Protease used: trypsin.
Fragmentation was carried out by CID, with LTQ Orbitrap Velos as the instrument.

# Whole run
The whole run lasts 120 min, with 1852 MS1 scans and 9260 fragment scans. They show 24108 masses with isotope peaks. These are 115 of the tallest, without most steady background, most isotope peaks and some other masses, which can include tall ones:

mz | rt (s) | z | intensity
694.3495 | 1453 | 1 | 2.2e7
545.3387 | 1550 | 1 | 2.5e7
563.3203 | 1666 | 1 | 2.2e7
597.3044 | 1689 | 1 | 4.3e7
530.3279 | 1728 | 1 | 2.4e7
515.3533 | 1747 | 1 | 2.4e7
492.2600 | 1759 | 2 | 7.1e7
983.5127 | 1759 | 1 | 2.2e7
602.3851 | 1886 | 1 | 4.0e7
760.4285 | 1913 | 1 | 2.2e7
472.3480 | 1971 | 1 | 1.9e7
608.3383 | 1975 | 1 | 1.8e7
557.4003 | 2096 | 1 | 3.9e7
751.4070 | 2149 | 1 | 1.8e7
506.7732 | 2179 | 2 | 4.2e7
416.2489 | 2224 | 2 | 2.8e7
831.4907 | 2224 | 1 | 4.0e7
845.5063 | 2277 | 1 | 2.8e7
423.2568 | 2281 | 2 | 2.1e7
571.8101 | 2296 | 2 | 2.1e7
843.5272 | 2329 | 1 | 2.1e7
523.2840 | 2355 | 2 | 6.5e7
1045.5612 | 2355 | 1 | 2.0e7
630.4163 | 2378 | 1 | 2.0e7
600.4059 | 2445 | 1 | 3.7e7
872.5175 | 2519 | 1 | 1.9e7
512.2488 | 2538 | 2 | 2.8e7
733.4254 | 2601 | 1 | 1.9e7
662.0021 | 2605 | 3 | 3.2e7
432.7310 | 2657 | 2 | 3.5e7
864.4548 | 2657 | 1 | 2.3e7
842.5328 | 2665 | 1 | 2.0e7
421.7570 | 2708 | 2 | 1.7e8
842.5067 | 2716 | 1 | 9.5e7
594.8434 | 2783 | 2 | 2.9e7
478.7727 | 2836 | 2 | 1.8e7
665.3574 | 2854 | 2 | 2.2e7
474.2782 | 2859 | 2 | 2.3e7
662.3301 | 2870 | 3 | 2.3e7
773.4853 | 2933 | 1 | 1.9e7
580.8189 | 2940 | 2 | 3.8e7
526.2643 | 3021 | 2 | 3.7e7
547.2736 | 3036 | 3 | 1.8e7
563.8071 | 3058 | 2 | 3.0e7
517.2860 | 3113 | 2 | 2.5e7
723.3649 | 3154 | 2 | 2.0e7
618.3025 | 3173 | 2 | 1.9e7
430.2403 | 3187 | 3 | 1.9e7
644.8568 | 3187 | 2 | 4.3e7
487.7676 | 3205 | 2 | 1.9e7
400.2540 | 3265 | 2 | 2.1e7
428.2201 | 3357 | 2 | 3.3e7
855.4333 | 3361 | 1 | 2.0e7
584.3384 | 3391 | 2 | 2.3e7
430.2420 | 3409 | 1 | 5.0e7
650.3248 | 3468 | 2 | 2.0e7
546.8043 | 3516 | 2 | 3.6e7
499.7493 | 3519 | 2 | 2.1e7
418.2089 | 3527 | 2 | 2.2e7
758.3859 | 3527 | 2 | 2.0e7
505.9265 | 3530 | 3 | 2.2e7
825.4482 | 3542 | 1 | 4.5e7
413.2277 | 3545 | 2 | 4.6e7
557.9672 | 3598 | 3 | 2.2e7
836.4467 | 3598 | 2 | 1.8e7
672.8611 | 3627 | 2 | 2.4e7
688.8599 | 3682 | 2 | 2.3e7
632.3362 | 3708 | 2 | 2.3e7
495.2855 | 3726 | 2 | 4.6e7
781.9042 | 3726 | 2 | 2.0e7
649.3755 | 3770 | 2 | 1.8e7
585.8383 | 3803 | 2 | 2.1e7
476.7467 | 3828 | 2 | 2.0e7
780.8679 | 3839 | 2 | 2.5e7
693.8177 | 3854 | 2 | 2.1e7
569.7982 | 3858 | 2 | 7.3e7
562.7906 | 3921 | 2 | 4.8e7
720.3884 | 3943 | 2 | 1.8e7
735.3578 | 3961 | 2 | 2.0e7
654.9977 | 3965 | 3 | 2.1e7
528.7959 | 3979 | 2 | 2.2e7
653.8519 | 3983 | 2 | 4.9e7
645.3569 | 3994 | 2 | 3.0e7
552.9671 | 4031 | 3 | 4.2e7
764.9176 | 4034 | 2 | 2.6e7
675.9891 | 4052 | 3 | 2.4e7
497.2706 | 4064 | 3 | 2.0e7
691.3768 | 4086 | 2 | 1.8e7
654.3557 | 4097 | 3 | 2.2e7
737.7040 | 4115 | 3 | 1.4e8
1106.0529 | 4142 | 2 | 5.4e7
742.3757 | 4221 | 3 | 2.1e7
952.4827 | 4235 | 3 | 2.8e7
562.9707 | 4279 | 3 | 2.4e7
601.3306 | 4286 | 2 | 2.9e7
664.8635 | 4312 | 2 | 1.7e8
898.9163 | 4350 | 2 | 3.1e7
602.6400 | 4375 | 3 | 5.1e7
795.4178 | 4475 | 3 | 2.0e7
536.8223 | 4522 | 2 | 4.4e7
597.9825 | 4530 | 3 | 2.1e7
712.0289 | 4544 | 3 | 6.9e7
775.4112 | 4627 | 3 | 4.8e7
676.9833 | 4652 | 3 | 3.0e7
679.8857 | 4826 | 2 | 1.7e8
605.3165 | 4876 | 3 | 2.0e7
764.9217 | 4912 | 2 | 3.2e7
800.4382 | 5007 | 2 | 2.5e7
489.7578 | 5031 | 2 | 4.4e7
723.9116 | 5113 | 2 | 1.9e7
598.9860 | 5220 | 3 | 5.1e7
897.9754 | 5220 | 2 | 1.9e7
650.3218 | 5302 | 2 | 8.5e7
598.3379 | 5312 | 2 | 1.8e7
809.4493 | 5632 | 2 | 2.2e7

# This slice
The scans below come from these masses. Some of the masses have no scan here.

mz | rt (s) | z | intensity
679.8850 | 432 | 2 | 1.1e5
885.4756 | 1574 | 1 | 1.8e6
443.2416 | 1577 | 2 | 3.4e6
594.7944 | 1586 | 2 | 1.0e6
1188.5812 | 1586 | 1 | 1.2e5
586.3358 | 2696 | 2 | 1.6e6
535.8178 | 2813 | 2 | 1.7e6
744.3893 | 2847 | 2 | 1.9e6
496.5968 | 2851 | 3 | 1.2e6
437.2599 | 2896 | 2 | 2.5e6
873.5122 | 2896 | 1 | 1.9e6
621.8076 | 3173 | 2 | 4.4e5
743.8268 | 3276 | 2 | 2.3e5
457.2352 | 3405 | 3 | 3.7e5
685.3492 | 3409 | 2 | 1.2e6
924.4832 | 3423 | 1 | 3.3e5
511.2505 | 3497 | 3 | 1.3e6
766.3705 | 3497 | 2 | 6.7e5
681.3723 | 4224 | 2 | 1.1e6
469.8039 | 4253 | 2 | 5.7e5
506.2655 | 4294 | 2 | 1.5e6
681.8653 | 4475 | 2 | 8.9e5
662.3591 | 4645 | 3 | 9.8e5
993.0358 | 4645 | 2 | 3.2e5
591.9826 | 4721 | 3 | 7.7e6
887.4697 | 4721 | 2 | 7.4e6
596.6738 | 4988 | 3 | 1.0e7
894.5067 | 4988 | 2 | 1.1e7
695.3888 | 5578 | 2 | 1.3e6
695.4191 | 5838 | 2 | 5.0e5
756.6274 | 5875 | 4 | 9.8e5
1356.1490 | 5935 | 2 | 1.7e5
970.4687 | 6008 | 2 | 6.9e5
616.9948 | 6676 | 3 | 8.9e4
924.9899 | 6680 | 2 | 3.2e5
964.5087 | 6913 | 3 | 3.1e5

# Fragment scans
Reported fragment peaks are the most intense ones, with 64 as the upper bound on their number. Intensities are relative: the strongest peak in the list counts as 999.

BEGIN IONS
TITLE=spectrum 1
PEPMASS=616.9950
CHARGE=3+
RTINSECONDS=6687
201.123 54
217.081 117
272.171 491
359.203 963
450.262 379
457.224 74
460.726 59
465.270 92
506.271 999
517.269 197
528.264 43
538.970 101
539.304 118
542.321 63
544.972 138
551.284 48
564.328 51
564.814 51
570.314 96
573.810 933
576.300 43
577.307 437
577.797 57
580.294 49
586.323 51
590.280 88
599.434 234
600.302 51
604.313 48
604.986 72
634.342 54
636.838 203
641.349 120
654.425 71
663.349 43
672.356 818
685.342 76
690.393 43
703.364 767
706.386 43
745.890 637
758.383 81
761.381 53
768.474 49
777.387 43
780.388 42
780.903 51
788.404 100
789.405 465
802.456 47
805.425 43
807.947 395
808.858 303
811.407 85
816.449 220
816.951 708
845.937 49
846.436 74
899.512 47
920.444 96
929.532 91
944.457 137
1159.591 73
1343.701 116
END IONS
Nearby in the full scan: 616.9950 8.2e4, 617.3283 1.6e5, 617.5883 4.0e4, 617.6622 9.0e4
Identified fragments:
b2	217.081
y2	272.171
y3	359.203
y8^2	460.726
y4	506.271
y9^2	517.269
y14^3	544.972
y10^2	573.810
y5	577.307
b5	590.280
y6	690.393
b6	703.364
y7	805.425
y14-18^2	807.947
b7	816.449
y14^2	816.951
y8	920.444
b8	929.532
b10	1159.591
b12	1343.701
ID: SEPYLLLLDDLAFSPR
Confidence: 0.99

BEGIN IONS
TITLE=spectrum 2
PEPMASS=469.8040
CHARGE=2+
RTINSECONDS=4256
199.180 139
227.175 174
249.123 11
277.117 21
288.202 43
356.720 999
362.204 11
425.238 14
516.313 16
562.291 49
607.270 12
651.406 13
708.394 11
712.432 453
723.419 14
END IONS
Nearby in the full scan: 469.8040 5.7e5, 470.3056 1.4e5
Identified fragments:
a2	199.180
b2	227.175
y2	288.202
y6^2	356.720
PVIN(deam) internal	425.238
y4	516.313
b6	651.406
y6	712.432
ID: ILPVIN(deam)LR
Confidence: 0.70

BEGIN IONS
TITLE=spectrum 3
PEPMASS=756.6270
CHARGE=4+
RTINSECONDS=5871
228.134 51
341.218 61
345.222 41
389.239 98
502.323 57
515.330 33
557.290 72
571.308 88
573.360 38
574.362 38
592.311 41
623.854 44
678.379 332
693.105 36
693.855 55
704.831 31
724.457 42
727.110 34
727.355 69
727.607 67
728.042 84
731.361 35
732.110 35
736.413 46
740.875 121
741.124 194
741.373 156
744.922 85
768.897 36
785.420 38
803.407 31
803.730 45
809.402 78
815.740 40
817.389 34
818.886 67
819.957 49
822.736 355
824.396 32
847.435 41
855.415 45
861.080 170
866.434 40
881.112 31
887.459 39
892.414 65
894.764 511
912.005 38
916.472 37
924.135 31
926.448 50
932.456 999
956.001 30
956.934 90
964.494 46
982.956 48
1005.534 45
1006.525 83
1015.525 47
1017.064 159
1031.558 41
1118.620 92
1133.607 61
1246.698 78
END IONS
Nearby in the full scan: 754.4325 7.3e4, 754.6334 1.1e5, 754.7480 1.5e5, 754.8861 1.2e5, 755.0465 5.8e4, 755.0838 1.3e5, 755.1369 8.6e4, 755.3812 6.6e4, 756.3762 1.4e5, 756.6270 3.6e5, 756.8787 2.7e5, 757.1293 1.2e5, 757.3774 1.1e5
Identified fragments:
b2	228.134
b3	341.218
b5	557.290
y12^2	704.831
b7	741.373
y14^2	818.886
y21^3	822.736
y22^3	861.080
y15^2	892.414
y23^3	894.764
y24^3	932.456
y16^2	956.934
ID: VQITDPSKIQEFLDQESDTLKEMAEK at M+1
Confidence: 0.90

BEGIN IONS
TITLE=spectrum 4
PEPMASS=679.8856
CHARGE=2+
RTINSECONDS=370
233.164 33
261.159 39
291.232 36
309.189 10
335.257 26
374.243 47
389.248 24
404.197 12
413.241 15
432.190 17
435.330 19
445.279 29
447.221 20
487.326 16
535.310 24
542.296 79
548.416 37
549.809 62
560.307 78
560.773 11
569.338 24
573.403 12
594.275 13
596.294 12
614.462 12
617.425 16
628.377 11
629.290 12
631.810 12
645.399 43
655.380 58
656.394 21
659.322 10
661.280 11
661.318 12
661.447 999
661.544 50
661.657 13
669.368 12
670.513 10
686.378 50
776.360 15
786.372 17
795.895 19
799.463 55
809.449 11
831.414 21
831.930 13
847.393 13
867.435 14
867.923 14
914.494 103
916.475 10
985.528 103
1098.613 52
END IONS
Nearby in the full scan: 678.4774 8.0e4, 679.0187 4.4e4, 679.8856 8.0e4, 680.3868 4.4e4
Identified fragments:
a2	233.164
b2	261.159
b3	374.243
y3	389.248
IADI internal	413.241
b4	445.279
FIAD internal	447.221
b5-18	542.296
y10^2	549.809
b5	560.307
b6-18	655.380
y6	686.378
y7	799.463
y8	914.494
y9	985.528
y10	1098.613
ID: LFIADIPAETLR
Confidence: 0.99

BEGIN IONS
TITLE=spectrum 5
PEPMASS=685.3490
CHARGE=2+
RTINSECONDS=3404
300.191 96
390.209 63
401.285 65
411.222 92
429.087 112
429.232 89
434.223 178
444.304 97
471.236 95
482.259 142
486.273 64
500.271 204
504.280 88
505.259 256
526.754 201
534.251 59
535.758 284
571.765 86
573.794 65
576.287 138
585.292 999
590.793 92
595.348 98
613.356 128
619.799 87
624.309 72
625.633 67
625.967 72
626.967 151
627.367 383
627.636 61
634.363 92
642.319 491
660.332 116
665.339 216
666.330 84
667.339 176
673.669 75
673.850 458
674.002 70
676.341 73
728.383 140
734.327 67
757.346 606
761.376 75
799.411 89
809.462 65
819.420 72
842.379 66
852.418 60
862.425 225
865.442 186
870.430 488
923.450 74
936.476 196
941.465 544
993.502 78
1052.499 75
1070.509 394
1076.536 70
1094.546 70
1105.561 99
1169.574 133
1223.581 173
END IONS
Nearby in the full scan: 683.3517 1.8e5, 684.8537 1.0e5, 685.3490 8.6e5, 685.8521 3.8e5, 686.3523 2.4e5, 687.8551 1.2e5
Identified fragments:
b3	300.191
b4-18	411.222
b4	429.232
y4	434.223
y9^2	471.236
b5-18	482.259
b5	500.271
y5	505.259
y10-18^2	526.754
y10^2	535.758
y11-18^2	576.287
y11^2	585.292
b6-18	595.348
b6	613.356
y6-18	624.309
y6	642.319
parent-18^2	676.341
b7	728.383
y7	757.346
y8-18	852.418
b8	865.442
y8	870.430
y9-18	923.450
b9	936.476
y9	941.465
b10	993.502
y10-18	1052.499
y10	1070.509
b11-18	1076.536
b11	1094.546
y11	1169.574
b12	1223.581
ID: SLVEALN(deam)HAGTEK
Confidence: 0.99

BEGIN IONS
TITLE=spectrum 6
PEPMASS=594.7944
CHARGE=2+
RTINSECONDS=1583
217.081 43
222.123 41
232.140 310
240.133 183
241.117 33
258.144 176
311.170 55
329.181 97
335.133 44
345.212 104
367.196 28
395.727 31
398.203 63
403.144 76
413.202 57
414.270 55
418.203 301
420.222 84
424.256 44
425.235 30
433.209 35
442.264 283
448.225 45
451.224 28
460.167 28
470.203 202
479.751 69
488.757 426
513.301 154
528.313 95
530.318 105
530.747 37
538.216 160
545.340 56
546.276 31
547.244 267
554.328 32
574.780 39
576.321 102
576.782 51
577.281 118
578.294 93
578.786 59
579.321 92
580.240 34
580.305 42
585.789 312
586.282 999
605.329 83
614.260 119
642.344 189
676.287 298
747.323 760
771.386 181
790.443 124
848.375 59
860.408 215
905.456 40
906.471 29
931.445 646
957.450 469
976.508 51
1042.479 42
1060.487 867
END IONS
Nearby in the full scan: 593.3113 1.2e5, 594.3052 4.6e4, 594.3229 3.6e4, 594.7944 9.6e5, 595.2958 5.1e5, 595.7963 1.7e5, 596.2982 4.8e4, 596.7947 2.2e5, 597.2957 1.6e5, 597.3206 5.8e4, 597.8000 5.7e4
Identified fragments:
y2	232.140
b2-18	240.133
b2-17	241.117
b2	258.144
b3-18	311.170
b3	329.181
a4	414.270
y4	418.203
b4-18	424.256
b4-17	425.235
b4	442.264
b5	513.301
y10^2	530.747
y5	547.244
parent-18^2	585.789
parent-17^2	586.282
b6	642.344
y6	676.287
y7	747.323
b7	771.386
y8	860.408
y9	931.445
b9	957.450
y10-18	1042.479
y10	1060.487
ID: KEAIAEEGEGR
Confidence: 0.99

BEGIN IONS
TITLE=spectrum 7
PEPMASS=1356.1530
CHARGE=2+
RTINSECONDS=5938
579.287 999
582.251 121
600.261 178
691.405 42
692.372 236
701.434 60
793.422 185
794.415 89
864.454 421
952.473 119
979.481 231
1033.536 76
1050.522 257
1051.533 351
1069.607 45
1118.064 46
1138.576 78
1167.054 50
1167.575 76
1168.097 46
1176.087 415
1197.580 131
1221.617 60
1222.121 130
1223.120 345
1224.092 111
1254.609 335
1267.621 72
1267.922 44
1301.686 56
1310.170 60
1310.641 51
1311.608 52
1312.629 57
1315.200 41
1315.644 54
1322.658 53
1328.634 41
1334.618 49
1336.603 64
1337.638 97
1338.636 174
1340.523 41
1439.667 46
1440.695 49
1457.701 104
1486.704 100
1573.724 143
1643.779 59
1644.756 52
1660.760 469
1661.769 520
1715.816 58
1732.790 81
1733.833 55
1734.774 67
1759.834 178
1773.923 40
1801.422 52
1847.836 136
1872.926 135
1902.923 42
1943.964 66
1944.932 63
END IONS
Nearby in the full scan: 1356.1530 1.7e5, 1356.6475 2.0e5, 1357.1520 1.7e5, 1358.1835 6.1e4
Identified fragments:
y5	579.287
b7-18	582.251
b7	600.261
y6	692.372
y7	793.422
y8	864.454
b11	952.473
y9	979.481
b12-18	1033.536
y10	1050.522
b12	1051.533
b13	1138.576
y24-17^2	1167.575
y24^2	1176.087
y11	1197.580
y12	1254.609
y27^2	1312.629
y13-18	1337.638
b15-18	1338.636
b16-18	1439.667
b16-17	1440.695
b16	1457.701
y14	1486.704
y15	1573.724
b18-18	1643.779
b18-17	1644.756
y16	1660.760
b18	1661.769
b19-17	1715.816
b19	1732.790
y17	1759.834
b20	1847.836
y18	1872.926
y19	1943.964
ID: SGSQ(deam)PAAPAALVSSMTGFADATLPSGYR
Confidence: 0.95

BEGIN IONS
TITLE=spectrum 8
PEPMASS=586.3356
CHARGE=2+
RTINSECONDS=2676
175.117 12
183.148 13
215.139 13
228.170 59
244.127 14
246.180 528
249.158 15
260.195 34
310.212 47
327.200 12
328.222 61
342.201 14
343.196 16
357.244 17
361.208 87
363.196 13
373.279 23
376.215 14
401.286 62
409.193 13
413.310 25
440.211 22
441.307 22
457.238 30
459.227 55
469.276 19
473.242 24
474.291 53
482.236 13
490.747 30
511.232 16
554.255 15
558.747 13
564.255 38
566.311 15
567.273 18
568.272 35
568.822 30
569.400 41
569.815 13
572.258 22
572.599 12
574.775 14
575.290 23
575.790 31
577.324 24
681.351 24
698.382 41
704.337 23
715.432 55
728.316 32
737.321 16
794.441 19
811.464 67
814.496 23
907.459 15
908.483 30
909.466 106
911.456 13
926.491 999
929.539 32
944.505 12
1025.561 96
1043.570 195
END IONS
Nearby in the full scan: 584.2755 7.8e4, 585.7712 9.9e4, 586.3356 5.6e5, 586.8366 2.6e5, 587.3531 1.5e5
Identified fragments:
y2-18	228.170
b2	244.127
y2	246.180
IID internal	342.201
y3-18	343.196
y3	361.208
b4-17	440.211
b4	457.238
y4	474.291
b5-17	568.272
b6-17	681.351
b6	698.382
y6	715.432
b7-17	794.441
b7	811.464
y7	814.496
b8-18	908.483
b8-17	909.466
b8	926.491
b9	1025.561
y9	1043.570
ID: KN(deam)NVQIIDVK
Confidence: 0.85
Could also be: KNN(deam)VQIIDVK (0.10)
Too few site-determining ions to place the modification firmly.

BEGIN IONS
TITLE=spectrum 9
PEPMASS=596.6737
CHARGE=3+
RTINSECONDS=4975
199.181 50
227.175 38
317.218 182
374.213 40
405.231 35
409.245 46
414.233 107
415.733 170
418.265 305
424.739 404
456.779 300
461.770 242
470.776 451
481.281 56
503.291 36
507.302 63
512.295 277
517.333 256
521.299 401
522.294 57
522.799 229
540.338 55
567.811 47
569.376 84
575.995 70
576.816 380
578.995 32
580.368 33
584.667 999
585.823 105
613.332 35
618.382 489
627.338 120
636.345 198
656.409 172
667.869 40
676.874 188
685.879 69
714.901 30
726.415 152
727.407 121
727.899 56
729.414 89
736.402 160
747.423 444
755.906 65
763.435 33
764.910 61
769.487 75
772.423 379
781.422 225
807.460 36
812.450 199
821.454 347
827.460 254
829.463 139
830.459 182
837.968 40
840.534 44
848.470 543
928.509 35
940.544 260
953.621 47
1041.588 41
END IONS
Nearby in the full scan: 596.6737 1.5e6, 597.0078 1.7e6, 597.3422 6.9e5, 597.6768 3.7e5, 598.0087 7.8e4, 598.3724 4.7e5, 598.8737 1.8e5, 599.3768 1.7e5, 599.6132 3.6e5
Identified fragments:
a2	199.181
b2	227.175
y3	317.218
y7^2	374.213
b7-18^2	405.231
b7^2	414.233
y8-18^2	415.733
y4	418.265
y8^2	424.739
b8-18^2	461.770
b8^2	470.776
y9^2	481.281
b9-18^2	512.295
y5	517.333
b9^2	521.299
y10-18^2	522.799
b10-18^2	576.816
b10^2	585.823
y6	618.382
b11-18^2	627.338
b11^2	636.345
b12-18^2	676.874
b12^2	685.879
y13-18^2	714.901
b6	726.415
y7-18	729.414
b13^2	736.402
y7	747.423
b14-18^2	755.906
b14^2	764.910
y14-18^2	772.423
y14^2	781.422
b15-18^2	812.450
b15^2	821.454
b7	827.460
y8-18	830.459
y15^2	837.968
y8	848.470
b8	940.544
b9	1041.588
ID: ILDRLDTLTETVTGLK
Confidence: 0.99

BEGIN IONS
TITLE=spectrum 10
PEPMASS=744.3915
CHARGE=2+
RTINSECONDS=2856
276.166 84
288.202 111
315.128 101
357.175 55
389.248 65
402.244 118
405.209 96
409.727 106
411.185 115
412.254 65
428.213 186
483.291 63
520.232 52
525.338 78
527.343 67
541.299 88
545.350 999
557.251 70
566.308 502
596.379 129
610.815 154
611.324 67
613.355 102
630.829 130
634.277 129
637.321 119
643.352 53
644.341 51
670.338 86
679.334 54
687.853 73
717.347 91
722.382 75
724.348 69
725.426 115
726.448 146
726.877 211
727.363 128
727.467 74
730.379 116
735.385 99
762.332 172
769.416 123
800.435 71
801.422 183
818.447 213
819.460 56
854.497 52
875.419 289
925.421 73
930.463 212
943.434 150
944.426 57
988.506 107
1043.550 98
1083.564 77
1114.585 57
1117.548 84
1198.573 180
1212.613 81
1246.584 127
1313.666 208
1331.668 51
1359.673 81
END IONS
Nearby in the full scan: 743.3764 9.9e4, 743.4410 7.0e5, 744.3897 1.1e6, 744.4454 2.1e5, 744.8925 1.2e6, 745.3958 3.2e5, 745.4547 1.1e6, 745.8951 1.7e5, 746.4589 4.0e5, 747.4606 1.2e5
Identified fragments:
NEA internal	315.128
b3	357.175
y7^2	409.727
b4-17	411.185
b4	428.213
y4-18	527.343
b5	541.299
y4	545.350
y10^2	566.308
y11^2	630.829
y5-17	643.352
b6	670.338
y12-17^2	679.334
y12^2	687.853
b7-17	724.348
y6-17	730.379
parent-18^2	735.385
y7-18	800.435
y7-17	801.422
y7	818.447
b9-18	925.421
y8-17	930.463
b9	943.434
y9-17	1043.550
y10-17	1114.585
b12	1313.666
ID: INEAIEASDTLRR
Confidence: 0.98

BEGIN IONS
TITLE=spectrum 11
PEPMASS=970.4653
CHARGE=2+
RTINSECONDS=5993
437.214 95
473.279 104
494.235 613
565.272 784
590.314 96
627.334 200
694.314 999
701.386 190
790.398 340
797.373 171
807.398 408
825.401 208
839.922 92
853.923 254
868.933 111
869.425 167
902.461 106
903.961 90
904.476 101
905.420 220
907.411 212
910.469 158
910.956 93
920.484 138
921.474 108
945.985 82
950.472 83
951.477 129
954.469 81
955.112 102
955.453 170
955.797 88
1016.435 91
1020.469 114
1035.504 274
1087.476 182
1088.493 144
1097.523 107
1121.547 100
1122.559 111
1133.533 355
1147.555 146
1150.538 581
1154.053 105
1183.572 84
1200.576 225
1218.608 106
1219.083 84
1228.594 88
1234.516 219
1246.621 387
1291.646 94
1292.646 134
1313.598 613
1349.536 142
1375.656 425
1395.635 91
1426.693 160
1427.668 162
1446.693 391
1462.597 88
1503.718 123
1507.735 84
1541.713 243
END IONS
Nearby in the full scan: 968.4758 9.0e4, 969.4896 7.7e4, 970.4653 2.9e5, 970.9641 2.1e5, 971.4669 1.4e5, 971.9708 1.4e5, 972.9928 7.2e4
Identified fragments:
y3	437.214
y4	494.235
y5	565.272
b6	627.334
y6	694.314
b7	790.398
y7	807.398
b8	905.420
y8	920.484
y9	1035.504
b10	1133.533
y10	1150.538
b11	1246.621
y11	1313.598
b12	1375.656
y12	1426.693
b13	1446.693
b14	1503.718
y13	1541.713
ID: VAEVDLYDDLLEAGFDR
Confidence: 0.99

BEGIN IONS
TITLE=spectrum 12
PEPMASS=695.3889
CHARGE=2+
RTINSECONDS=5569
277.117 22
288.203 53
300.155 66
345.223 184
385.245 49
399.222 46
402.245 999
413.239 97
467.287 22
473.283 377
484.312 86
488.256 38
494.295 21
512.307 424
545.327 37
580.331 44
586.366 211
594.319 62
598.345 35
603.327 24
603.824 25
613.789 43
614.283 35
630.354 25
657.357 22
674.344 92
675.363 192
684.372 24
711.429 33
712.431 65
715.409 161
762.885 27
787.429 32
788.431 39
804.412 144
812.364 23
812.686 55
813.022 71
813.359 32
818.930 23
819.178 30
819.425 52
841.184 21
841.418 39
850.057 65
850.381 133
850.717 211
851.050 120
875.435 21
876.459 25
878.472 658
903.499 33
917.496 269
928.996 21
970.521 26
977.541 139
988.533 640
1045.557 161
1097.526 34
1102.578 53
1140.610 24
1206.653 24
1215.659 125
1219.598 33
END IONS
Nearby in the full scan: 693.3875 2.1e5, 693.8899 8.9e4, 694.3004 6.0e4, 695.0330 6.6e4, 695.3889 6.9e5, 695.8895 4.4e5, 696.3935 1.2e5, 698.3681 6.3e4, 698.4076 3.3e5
Identified fragments:
y2	288.203
b3	300.155
y3	345.223
a4	385.245
ADLV internal	399.222
y4	402.245
b4	413.239
y5	473.283
a5	484.312
b5-18	494.295
b5	512.307
y6	586.366
y11-18^2	594.319
y11^2	603.327
y11^2 13C	603.824
b6-18	657.357
y7	715.409
b7	804.412
y8	878.472
b8	917.496
b9-18	970.521
y9	977.541
b9	988.533
b10	1045.557
b11	1102.578
b12	1215.659
ID: LADLVYQ(deam)LAGGLR
Confidence: 0.99

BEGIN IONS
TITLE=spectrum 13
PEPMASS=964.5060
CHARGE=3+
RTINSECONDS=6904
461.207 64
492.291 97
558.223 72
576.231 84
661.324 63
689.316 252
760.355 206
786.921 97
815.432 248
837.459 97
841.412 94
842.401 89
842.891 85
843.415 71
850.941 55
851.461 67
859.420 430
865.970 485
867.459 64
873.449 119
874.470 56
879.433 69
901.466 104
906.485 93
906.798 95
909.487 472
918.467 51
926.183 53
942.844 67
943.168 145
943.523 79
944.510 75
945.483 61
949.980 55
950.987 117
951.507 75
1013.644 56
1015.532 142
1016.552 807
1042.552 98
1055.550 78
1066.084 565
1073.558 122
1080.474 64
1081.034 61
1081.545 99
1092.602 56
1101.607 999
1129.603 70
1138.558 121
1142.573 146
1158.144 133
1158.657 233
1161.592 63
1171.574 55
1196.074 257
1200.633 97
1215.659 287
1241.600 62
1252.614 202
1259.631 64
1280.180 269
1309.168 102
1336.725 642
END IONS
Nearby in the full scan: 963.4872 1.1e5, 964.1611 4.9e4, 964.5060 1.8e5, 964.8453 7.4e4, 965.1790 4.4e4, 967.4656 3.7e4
Identified fragments:
b4	461.207
b5-18	558.223
b5	576.231
a6	661.324
b6	689.316
b7	760.355
y15^2	837.459
b8-18	841.412
b8	859.420
y16^2	865.970
y17^2	909.487
parent-64^3	942.844
y18-17^2	951.507
y9	1013.644
y19^2	1016.552
b10-18	1055.550
y20^2	1066.084
b10	1073.558
y21-18^2	1092.602
y21^2	1101.607
b11-18	1142.573
y22^2	1158.144
y23^2	1215.659
y24^2	1280.180
y25^2	1336.725
ID: AM(ox)LEDIAVLTSGTMIAEDLGLKLENVK at M+1
Confidence: 0.90

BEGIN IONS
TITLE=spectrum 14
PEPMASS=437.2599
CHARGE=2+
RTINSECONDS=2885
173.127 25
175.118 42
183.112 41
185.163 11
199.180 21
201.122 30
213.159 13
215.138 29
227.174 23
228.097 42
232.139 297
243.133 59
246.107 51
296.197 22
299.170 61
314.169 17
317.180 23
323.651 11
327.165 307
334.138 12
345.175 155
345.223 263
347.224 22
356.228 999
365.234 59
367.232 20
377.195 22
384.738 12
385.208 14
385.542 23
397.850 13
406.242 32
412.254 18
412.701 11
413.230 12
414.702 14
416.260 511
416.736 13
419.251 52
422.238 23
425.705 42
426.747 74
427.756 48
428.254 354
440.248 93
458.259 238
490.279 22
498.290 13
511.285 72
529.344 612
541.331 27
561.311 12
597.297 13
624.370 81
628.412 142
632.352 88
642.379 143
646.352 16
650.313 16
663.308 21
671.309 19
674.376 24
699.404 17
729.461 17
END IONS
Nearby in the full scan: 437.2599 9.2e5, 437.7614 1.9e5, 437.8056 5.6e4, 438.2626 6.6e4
Identified fragments:
TV-28 internal	173.127
y1	175.118
TV-18 internal	183.112
VL-28 internal	185.163
TV internal	201.122
VL internal	213.159
b3-18	228.097
y2	232.139
b3	246.107
a4	317.180
b4-18	327.165
b4	345.175
y3	345.223
y7-18^2	356.228
y7^2	365.234
y8-18^2	384.738
y4	416.260
parent-18^2	428.254
b5-18	440.248
b5	458.259
b6-18	511.285
y5	529.344
b7-18	624.370
y6	628.412
b7	642.379
b8	699.404
y7	729.461
ID: SGTVLAIGR
Confidence: 0.99

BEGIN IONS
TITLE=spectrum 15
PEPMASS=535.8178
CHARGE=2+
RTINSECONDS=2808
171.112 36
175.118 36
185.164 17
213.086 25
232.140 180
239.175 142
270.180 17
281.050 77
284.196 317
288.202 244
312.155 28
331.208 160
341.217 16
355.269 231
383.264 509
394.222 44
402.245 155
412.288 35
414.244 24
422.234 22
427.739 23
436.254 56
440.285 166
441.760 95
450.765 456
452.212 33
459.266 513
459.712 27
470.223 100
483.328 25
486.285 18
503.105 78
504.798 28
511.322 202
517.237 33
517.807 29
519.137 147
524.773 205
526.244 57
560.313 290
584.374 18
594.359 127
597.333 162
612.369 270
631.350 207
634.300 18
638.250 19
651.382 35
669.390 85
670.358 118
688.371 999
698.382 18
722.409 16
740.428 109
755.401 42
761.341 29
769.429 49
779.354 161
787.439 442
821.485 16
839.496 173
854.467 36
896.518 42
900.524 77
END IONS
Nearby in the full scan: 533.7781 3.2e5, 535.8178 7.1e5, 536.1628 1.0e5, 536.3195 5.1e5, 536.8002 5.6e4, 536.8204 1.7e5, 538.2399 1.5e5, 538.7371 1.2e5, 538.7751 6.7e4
Identified fragments:
b2	171.112
y1	175.118
y2	232.140
IVG internal	270.180
b3	284.196
y3	331.208
AIVG internal	341.217
a4	355.269
b4	383.264
y9^2	394.222
y4	402.245
a5	412.288
b5	440.285
y10-18^2	441.760
y10^2	450.765
y5	459.266
a6	483.328
y11^2	486.285
b6	511.322
y6	560.313
a7	584.374
b7-18	594.359
b7	612.369
y7	631.350
b8-18	651.382
b8	669.390
y8-18	670.358
y8	688.371
b9	740.428
y9-18	769.429
y9	787.439
b10-18	821.485
b10	839.496
b11	896.518
y10	900.524
ID: VAIVGATGAVGR
Confidence: 0.99

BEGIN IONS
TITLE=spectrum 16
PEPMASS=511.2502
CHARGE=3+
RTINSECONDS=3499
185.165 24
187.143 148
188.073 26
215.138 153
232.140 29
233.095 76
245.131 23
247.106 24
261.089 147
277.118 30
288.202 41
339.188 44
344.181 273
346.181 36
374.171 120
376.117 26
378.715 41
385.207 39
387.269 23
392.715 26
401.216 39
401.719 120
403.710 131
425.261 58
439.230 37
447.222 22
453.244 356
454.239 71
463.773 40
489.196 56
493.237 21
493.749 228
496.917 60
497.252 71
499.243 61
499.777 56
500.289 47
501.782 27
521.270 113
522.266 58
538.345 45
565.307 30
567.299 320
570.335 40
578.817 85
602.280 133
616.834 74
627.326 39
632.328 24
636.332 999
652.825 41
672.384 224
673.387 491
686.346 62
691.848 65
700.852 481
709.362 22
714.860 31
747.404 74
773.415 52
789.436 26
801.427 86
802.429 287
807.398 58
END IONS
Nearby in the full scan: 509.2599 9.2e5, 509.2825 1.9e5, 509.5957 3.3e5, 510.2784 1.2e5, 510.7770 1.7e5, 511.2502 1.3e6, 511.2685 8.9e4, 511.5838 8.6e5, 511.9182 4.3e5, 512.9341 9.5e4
Identified fragments:
a2	233.095
b2	261.089
y2	288.202
b3	376.117
y3	425.261
y8^2	463.773
y4	538.345
y10^2	578.817
y11-18^2	627.326
y11^2	636.332
y12-18^2	691.848
y12^2	700.852
ID: MEN(deam)Q(deam)TSTSLLHIR
Confidence: 0.99

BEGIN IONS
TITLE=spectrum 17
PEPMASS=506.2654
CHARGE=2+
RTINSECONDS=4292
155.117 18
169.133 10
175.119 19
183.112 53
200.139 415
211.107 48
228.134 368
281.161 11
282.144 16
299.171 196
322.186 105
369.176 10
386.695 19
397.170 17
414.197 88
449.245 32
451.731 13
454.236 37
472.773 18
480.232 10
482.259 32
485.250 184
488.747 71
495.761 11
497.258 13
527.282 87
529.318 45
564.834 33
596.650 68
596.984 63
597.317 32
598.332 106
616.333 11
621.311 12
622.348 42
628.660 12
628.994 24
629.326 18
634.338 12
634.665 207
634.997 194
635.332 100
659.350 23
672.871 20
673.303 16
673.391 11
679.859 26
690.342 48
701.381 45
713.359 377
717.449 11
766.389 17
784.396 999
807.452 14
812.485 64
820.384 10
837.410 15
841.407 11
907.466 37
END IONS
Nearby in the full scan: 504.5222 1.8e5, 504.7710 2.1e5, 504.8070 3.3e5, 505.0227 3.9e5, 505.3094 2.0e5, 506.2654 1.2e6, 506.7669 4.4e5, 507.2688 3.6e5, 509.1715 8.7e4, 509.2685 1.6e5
Identified fragments:
y1	175.119
a2	200.139
b2-17	211.107
b2	228.134
b3-18	281.161
b3-17	282.144
b3	299.171
y2	322.186
b4-17	397.170
b4	414.197
y7^2	449.245
y3	485.250
parent-18^2	497.258
b5	527.282
y4	598.332
b6	690.342
y5	713.359
y6-18	766.389
y6	784.396
b7-17	820.384
b7	837.410
ID: NLADLYFR
Confidence: 0.99

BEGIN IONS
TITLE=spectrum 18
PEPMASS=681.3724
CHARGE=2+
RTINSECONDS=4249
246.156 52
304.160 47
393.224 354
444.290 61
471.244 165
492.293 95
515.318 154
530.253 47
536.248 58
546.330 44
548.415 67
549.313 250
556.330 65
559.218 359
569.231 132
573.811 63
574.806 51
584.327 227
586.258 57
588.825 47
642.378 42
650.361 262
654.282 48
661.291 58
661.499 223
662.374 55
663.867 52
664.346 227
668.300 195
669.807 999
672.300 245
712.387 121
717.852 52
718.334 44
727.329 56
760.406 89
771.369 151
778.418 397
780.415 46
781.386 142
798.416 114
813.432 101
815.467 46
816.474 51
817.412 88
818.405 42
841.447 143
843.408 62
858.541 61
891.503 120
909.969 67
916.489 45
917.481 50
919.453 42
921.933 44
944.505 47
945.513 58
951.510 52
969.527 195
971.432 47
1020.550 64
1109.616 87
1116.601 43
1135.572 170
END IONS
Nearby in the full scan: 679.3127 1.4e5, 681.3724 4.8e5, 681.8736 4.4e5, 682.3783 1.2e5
Identified fragments:
y2	246.156
y3	393.224
b4	471.244
y4	492.293
y5	549.313
a5	556.330
b5	584.327
y6	650.361
b6	712.387
y7-18	760.406
y7	778.418
b7	813.432
y8	891.503
b9-18	951.510
b9	969.527
y9	1020.550
b10	1116.601
y10	1135.572
ID: ILDEIQTGVFAR
Confidence: 0.99

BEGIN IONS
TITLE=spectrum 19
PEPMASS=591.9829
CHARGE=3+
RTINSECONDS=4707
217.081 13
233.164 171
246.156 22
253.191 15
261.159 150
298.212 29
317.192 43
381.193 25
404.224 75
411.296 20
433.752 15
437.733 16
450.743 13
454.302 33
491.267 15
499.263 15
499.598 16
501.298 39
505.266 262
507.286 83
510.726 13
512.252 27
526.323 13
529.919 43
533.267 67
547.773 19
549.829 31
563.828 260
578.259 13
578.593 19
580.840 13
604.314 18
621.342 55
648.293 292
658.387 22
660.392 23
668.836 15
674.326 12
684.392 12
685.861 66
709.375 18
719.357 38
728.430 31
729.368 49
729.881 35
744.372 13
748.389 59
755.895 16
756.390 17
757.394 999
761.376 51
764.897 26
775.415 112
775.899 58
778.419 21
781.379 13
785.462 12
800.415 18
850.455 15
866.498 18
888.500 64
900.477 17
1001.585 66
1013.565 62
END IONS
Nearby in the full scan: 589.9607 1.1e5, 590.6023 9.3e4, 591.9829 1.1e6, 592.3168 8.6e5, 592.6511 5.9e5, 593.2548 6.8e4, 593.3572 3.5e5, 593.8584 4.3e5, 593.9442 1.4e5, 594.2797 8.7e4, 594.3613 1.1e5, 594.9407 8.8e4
Identified fragments:
ES internal	217.081
a2	233.164
y2	246.156
b2	261.159
y3	317.192
y7^2	381.193
y4	404.224
y8^2	437.733
b8^2	450.743
y14^3	505.266
b9^2	507.286
y5	533.267
b10^2	563.828
b11^2	621.342
y6	648.293
b12^2	685.861
y14-18^2	748.389
b14-18^2	755.895
b14-17^2	756.390
y14^2	757.394
y7	761.376
b14^2	764.897
b15^2	800.415
b8	900.477
b9	1013.565
ID: FLPDKAIDLIDESAAR
Confidence: 0.99

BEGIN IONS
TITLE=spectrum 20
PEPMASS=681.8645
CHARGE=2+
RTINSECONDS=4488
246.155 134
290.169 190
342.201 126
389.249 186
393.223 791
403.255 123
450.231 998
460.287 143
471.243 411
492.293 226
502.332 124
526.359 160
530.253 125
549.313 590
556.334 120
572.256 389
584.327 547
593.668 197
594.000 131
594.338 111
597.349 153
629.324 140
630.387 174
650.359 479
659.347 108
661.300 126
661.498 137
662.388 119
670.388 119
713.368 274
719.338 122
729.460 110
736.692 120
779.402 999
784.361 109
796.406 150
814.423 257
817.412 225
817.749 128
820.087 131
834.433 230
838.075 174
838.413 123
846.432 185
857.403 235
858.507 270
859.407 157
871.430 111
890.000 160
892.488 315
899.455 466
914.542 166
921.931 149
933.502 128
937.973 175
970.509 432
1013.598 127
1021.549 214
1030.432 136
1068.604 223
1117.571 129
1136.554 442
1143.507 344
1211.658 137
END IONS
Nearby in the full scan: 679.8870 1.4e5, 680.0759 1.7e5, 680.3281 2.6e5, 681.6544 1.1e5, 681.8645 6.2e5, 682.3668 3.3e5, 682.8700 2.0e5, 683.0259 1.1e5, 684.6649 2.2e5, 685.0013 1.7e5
Compared with scan 18, the neutral mass is about 0.98 Da heavier. Recurring here: that scan's b4, b5, y2, y3, y4, y5 and y6. Shifted by that mass: that scan's b6 to 713.368, b7 to 814.423, b9 to 970.509, b10 to 1117.571, y7 to 779.402.
Identified fragments:
y2	246.155
b3	342.201
y3	393.223
b4	471.243
y4	492.293
y5	549.313
a5	556.334
b5	584.327
y6	650.359
b6	713.368
y7	779.402
b7-18	796.406
b7	814.423
b8	871.430
y8	892.488
b9	970.509
b10	1117.571
y10	1136.554
ID: ILDEIQ(deam)TGVFAR
Confidence: 0.99

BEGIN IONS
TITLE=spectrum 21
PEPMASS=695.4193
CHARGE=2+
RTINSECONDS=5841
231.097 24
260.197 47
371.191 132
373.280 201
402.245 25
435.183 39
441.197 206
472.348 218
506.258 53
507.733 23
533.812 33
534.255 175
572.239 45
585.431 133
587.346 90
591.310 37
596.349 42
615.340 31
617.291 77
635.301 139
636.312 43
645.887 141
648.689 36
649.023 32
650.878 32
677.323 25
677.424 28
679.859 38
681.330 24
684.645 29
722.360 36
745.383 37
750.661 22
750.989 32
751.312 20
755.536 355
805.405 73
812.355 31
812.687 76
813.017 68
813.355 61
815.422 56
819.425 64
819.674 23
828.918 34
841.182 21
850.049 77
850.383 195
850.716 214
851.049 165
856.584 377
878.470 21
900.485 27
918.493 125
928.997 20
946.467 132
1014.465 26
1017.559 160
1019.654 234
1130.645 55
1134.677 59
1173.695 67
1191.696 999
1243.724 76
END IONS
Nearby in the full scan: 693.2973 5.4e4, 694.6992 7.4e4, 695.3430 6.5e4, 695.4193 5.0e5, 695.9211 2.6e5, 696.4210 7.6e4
Identified fragments:
y2	260.197
b4	371.191
y3	373.280
VGDY internal	435.183
y4	472.348
a5	506.258
b5	534.255
y5	585.431
y11-18^2	587.346
y11^2	596.349
b6-18	617.291
b6	635.301
y12^2	645.887
y7	755.536
b8	805.405
y8	856.584
b9-18	900.485
b9	918.493
b10	1017.559
y9	1019.654
b11	1130.645
y10	1134.677
y11-18	1173.695
y11	1191.696
b12	1243.724
ID: VVGDYTGLLVLLK
Confidence: 0.99

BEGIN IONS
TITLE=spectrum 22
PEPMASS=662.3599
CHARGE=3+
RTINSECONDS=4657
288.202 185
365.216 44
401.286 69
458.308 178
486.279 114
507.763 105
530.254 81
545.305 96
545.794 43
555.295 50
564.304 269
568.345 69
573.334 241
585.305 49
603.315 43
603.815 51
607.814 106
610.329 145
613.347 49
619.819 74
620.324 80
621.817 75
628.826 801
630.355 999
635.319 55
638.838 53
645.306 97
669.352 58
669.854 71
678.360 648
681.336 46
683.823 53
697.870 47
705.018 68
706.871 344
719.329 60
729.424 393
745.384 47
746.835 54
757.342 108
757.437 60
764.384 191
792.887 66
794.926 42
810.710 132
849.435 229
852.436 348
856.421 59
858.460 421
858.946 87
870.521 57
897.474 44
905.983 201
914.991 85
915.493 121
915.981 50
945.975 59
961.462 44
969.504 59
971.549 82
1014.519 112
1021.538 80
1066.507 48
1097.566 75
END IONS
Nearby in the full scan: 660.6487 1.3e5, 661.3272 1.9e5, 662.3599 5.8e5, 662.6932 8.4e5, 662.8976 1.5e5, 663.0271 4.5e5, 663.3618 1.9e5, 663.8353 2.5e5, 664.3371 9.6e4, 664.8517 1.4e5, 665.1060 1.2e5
Identified fragments:
y2	288.202
y7^2	365.216
y3	401.286
y4	458.308
y9^2	486.279
b10^2	507.763
b11-18^2	555.295
b11^2	564.304
y5	573.334
y17^3	610.329
y12-17^2	613.347
b12-18^2	619.819
b12-18^2 13C	620.324
b12^2	628.826
y6	630.355
b13-18^2	669.352
b13-18^2 13C	669.854
b13^2	678.360
b14-18^2	697.870
b14^2	706.871
y7	729.424
b15^2	764.384
b17^2	849.435
y8	858.460
b18-17^2	897.474
b18^2	905.983
y17^2	914.991
y17^2 13C	915.493
y9	971.549
b10	1014.519
ID: GVISDDRGTILEVGDGIIR
Confidence: 0.99

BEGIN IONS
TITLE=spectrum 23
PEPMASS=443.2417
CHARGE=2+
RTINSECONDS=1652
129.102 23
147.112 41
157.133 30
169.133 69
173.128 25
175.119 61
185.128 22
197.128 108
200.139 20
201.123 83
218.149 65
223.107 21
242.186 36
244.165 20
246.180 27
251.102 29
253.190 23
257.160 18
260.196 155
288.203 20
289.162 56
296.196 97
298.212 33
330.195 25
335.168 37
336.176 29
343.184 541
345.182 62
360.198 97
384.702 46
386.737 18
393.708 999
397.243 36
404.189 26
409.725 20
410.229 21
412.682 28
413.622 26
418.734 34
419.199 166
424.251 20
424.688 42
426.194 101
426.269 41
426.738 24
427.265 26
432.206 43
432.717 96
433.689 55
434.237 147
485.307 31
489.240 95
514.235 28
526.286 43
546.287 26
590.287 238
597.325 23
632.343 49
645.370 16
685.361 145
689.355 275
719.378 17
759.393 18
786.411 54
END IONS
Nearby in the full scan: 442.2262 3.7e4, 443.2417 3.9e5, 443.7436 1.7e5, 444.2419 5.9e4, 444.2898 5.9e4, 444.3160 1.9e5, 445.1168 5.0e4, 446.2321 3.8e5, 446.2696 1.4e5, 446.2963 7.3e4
Identified fragments:
a2	169.133
VT-28 internal	173.128
y1	175.119
b2	197.128
VT internal	201.123
y3	289.162
b3	296.196
y7-18^2	336.176
y7^2	345.182
y4	360.198
y8-18^2	384.702
y8^2	393.708
b4	397.243
parent-18^2	434.237
y5	489.240
b5	526.286
y6	590.287
b6	597.325
y7	689.355
y8	786.411
ID: VPVTEAGGR
Confidence: 0.99

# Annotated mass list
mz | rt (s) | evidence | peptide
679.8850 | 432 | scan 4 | LFIADIPAETLR
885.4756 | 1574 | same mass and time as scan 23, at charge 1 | VPVTEAGGR
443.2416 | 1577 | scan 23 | VPVTEAGGR
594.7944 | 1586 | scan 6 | KEAIAEEGEGR
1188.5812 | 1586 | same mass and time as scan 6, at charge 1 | KEAIAEEGEGR
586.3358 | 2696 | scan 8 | KN(deam)NVQIIDVK (site uncertain)
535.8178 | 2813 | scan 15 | VAIVGATGAVGR
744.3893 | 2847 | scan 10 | INEAIEASDTLRR
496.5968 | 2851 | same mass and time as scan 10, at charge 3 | INEAIEASDTLRR
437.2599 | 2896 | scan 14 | SGTVLAIGR
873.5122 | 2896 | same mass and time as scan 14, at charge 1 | SGTVLAIGR
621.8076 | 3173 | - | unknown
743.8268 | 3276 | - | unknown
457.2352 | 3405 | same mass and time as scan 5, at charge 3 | SLVEALN(deam)HAGTEK
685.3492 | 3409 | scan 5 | SLVEALN(deam)HAGTEK
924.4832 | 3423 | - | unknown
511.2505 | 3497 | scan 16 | MEN(deam)Q(deam)TSTSLLHIR
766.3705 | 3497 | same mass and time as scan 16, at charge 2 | MEN(deam)Q(deam)TSTSLLHIR
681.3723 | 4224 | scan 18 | ILDEIQTGVFAR
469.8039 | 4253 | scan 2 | ILPVIN(deam)LR (uncertain)
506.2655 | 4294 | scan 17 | NLADLYFR
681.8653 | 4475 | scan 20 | ILDEIQ(deam)TGVFAR
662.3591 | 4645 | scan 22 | GVISDDRGTILEVGDGIIR
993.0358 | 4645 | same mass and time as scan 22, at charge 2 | GVISDDRGTILEVGDGIIR
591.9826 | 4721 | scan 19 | FLPDKAIDLIDESAAR
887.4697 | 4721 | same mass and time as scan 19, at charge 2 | FLPDKAIDLIDESAAR
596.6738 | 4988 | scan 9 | ILDRLDTLTETVTGLK
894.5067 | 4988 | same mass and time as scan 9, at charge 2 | ILDRLDTLTETVTGLK
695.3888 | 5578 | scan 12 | LADLVYQ(deam)LAGGLR
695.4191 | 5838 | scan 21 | VVGDYTGLLVLLK
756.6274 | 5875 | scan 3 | VQITDPSKIQEFLDQESDTLKEMAEK at M+1
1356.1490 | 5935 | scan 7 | SGSQ(deam)PAAPAALVSSMTGFADATLPSGYR
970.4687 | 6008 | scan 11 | VAEVDLYDDLLEAGFDR
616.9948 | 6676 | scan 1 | SEPYLLLLDDLAFSPR
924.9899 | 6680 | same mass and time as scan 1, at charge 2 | SEPYLLLLDDLAFSPR
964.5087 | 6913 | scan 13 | AM(ox)LEDIAVLTSGTMIAEDLGLKLENVK at M+1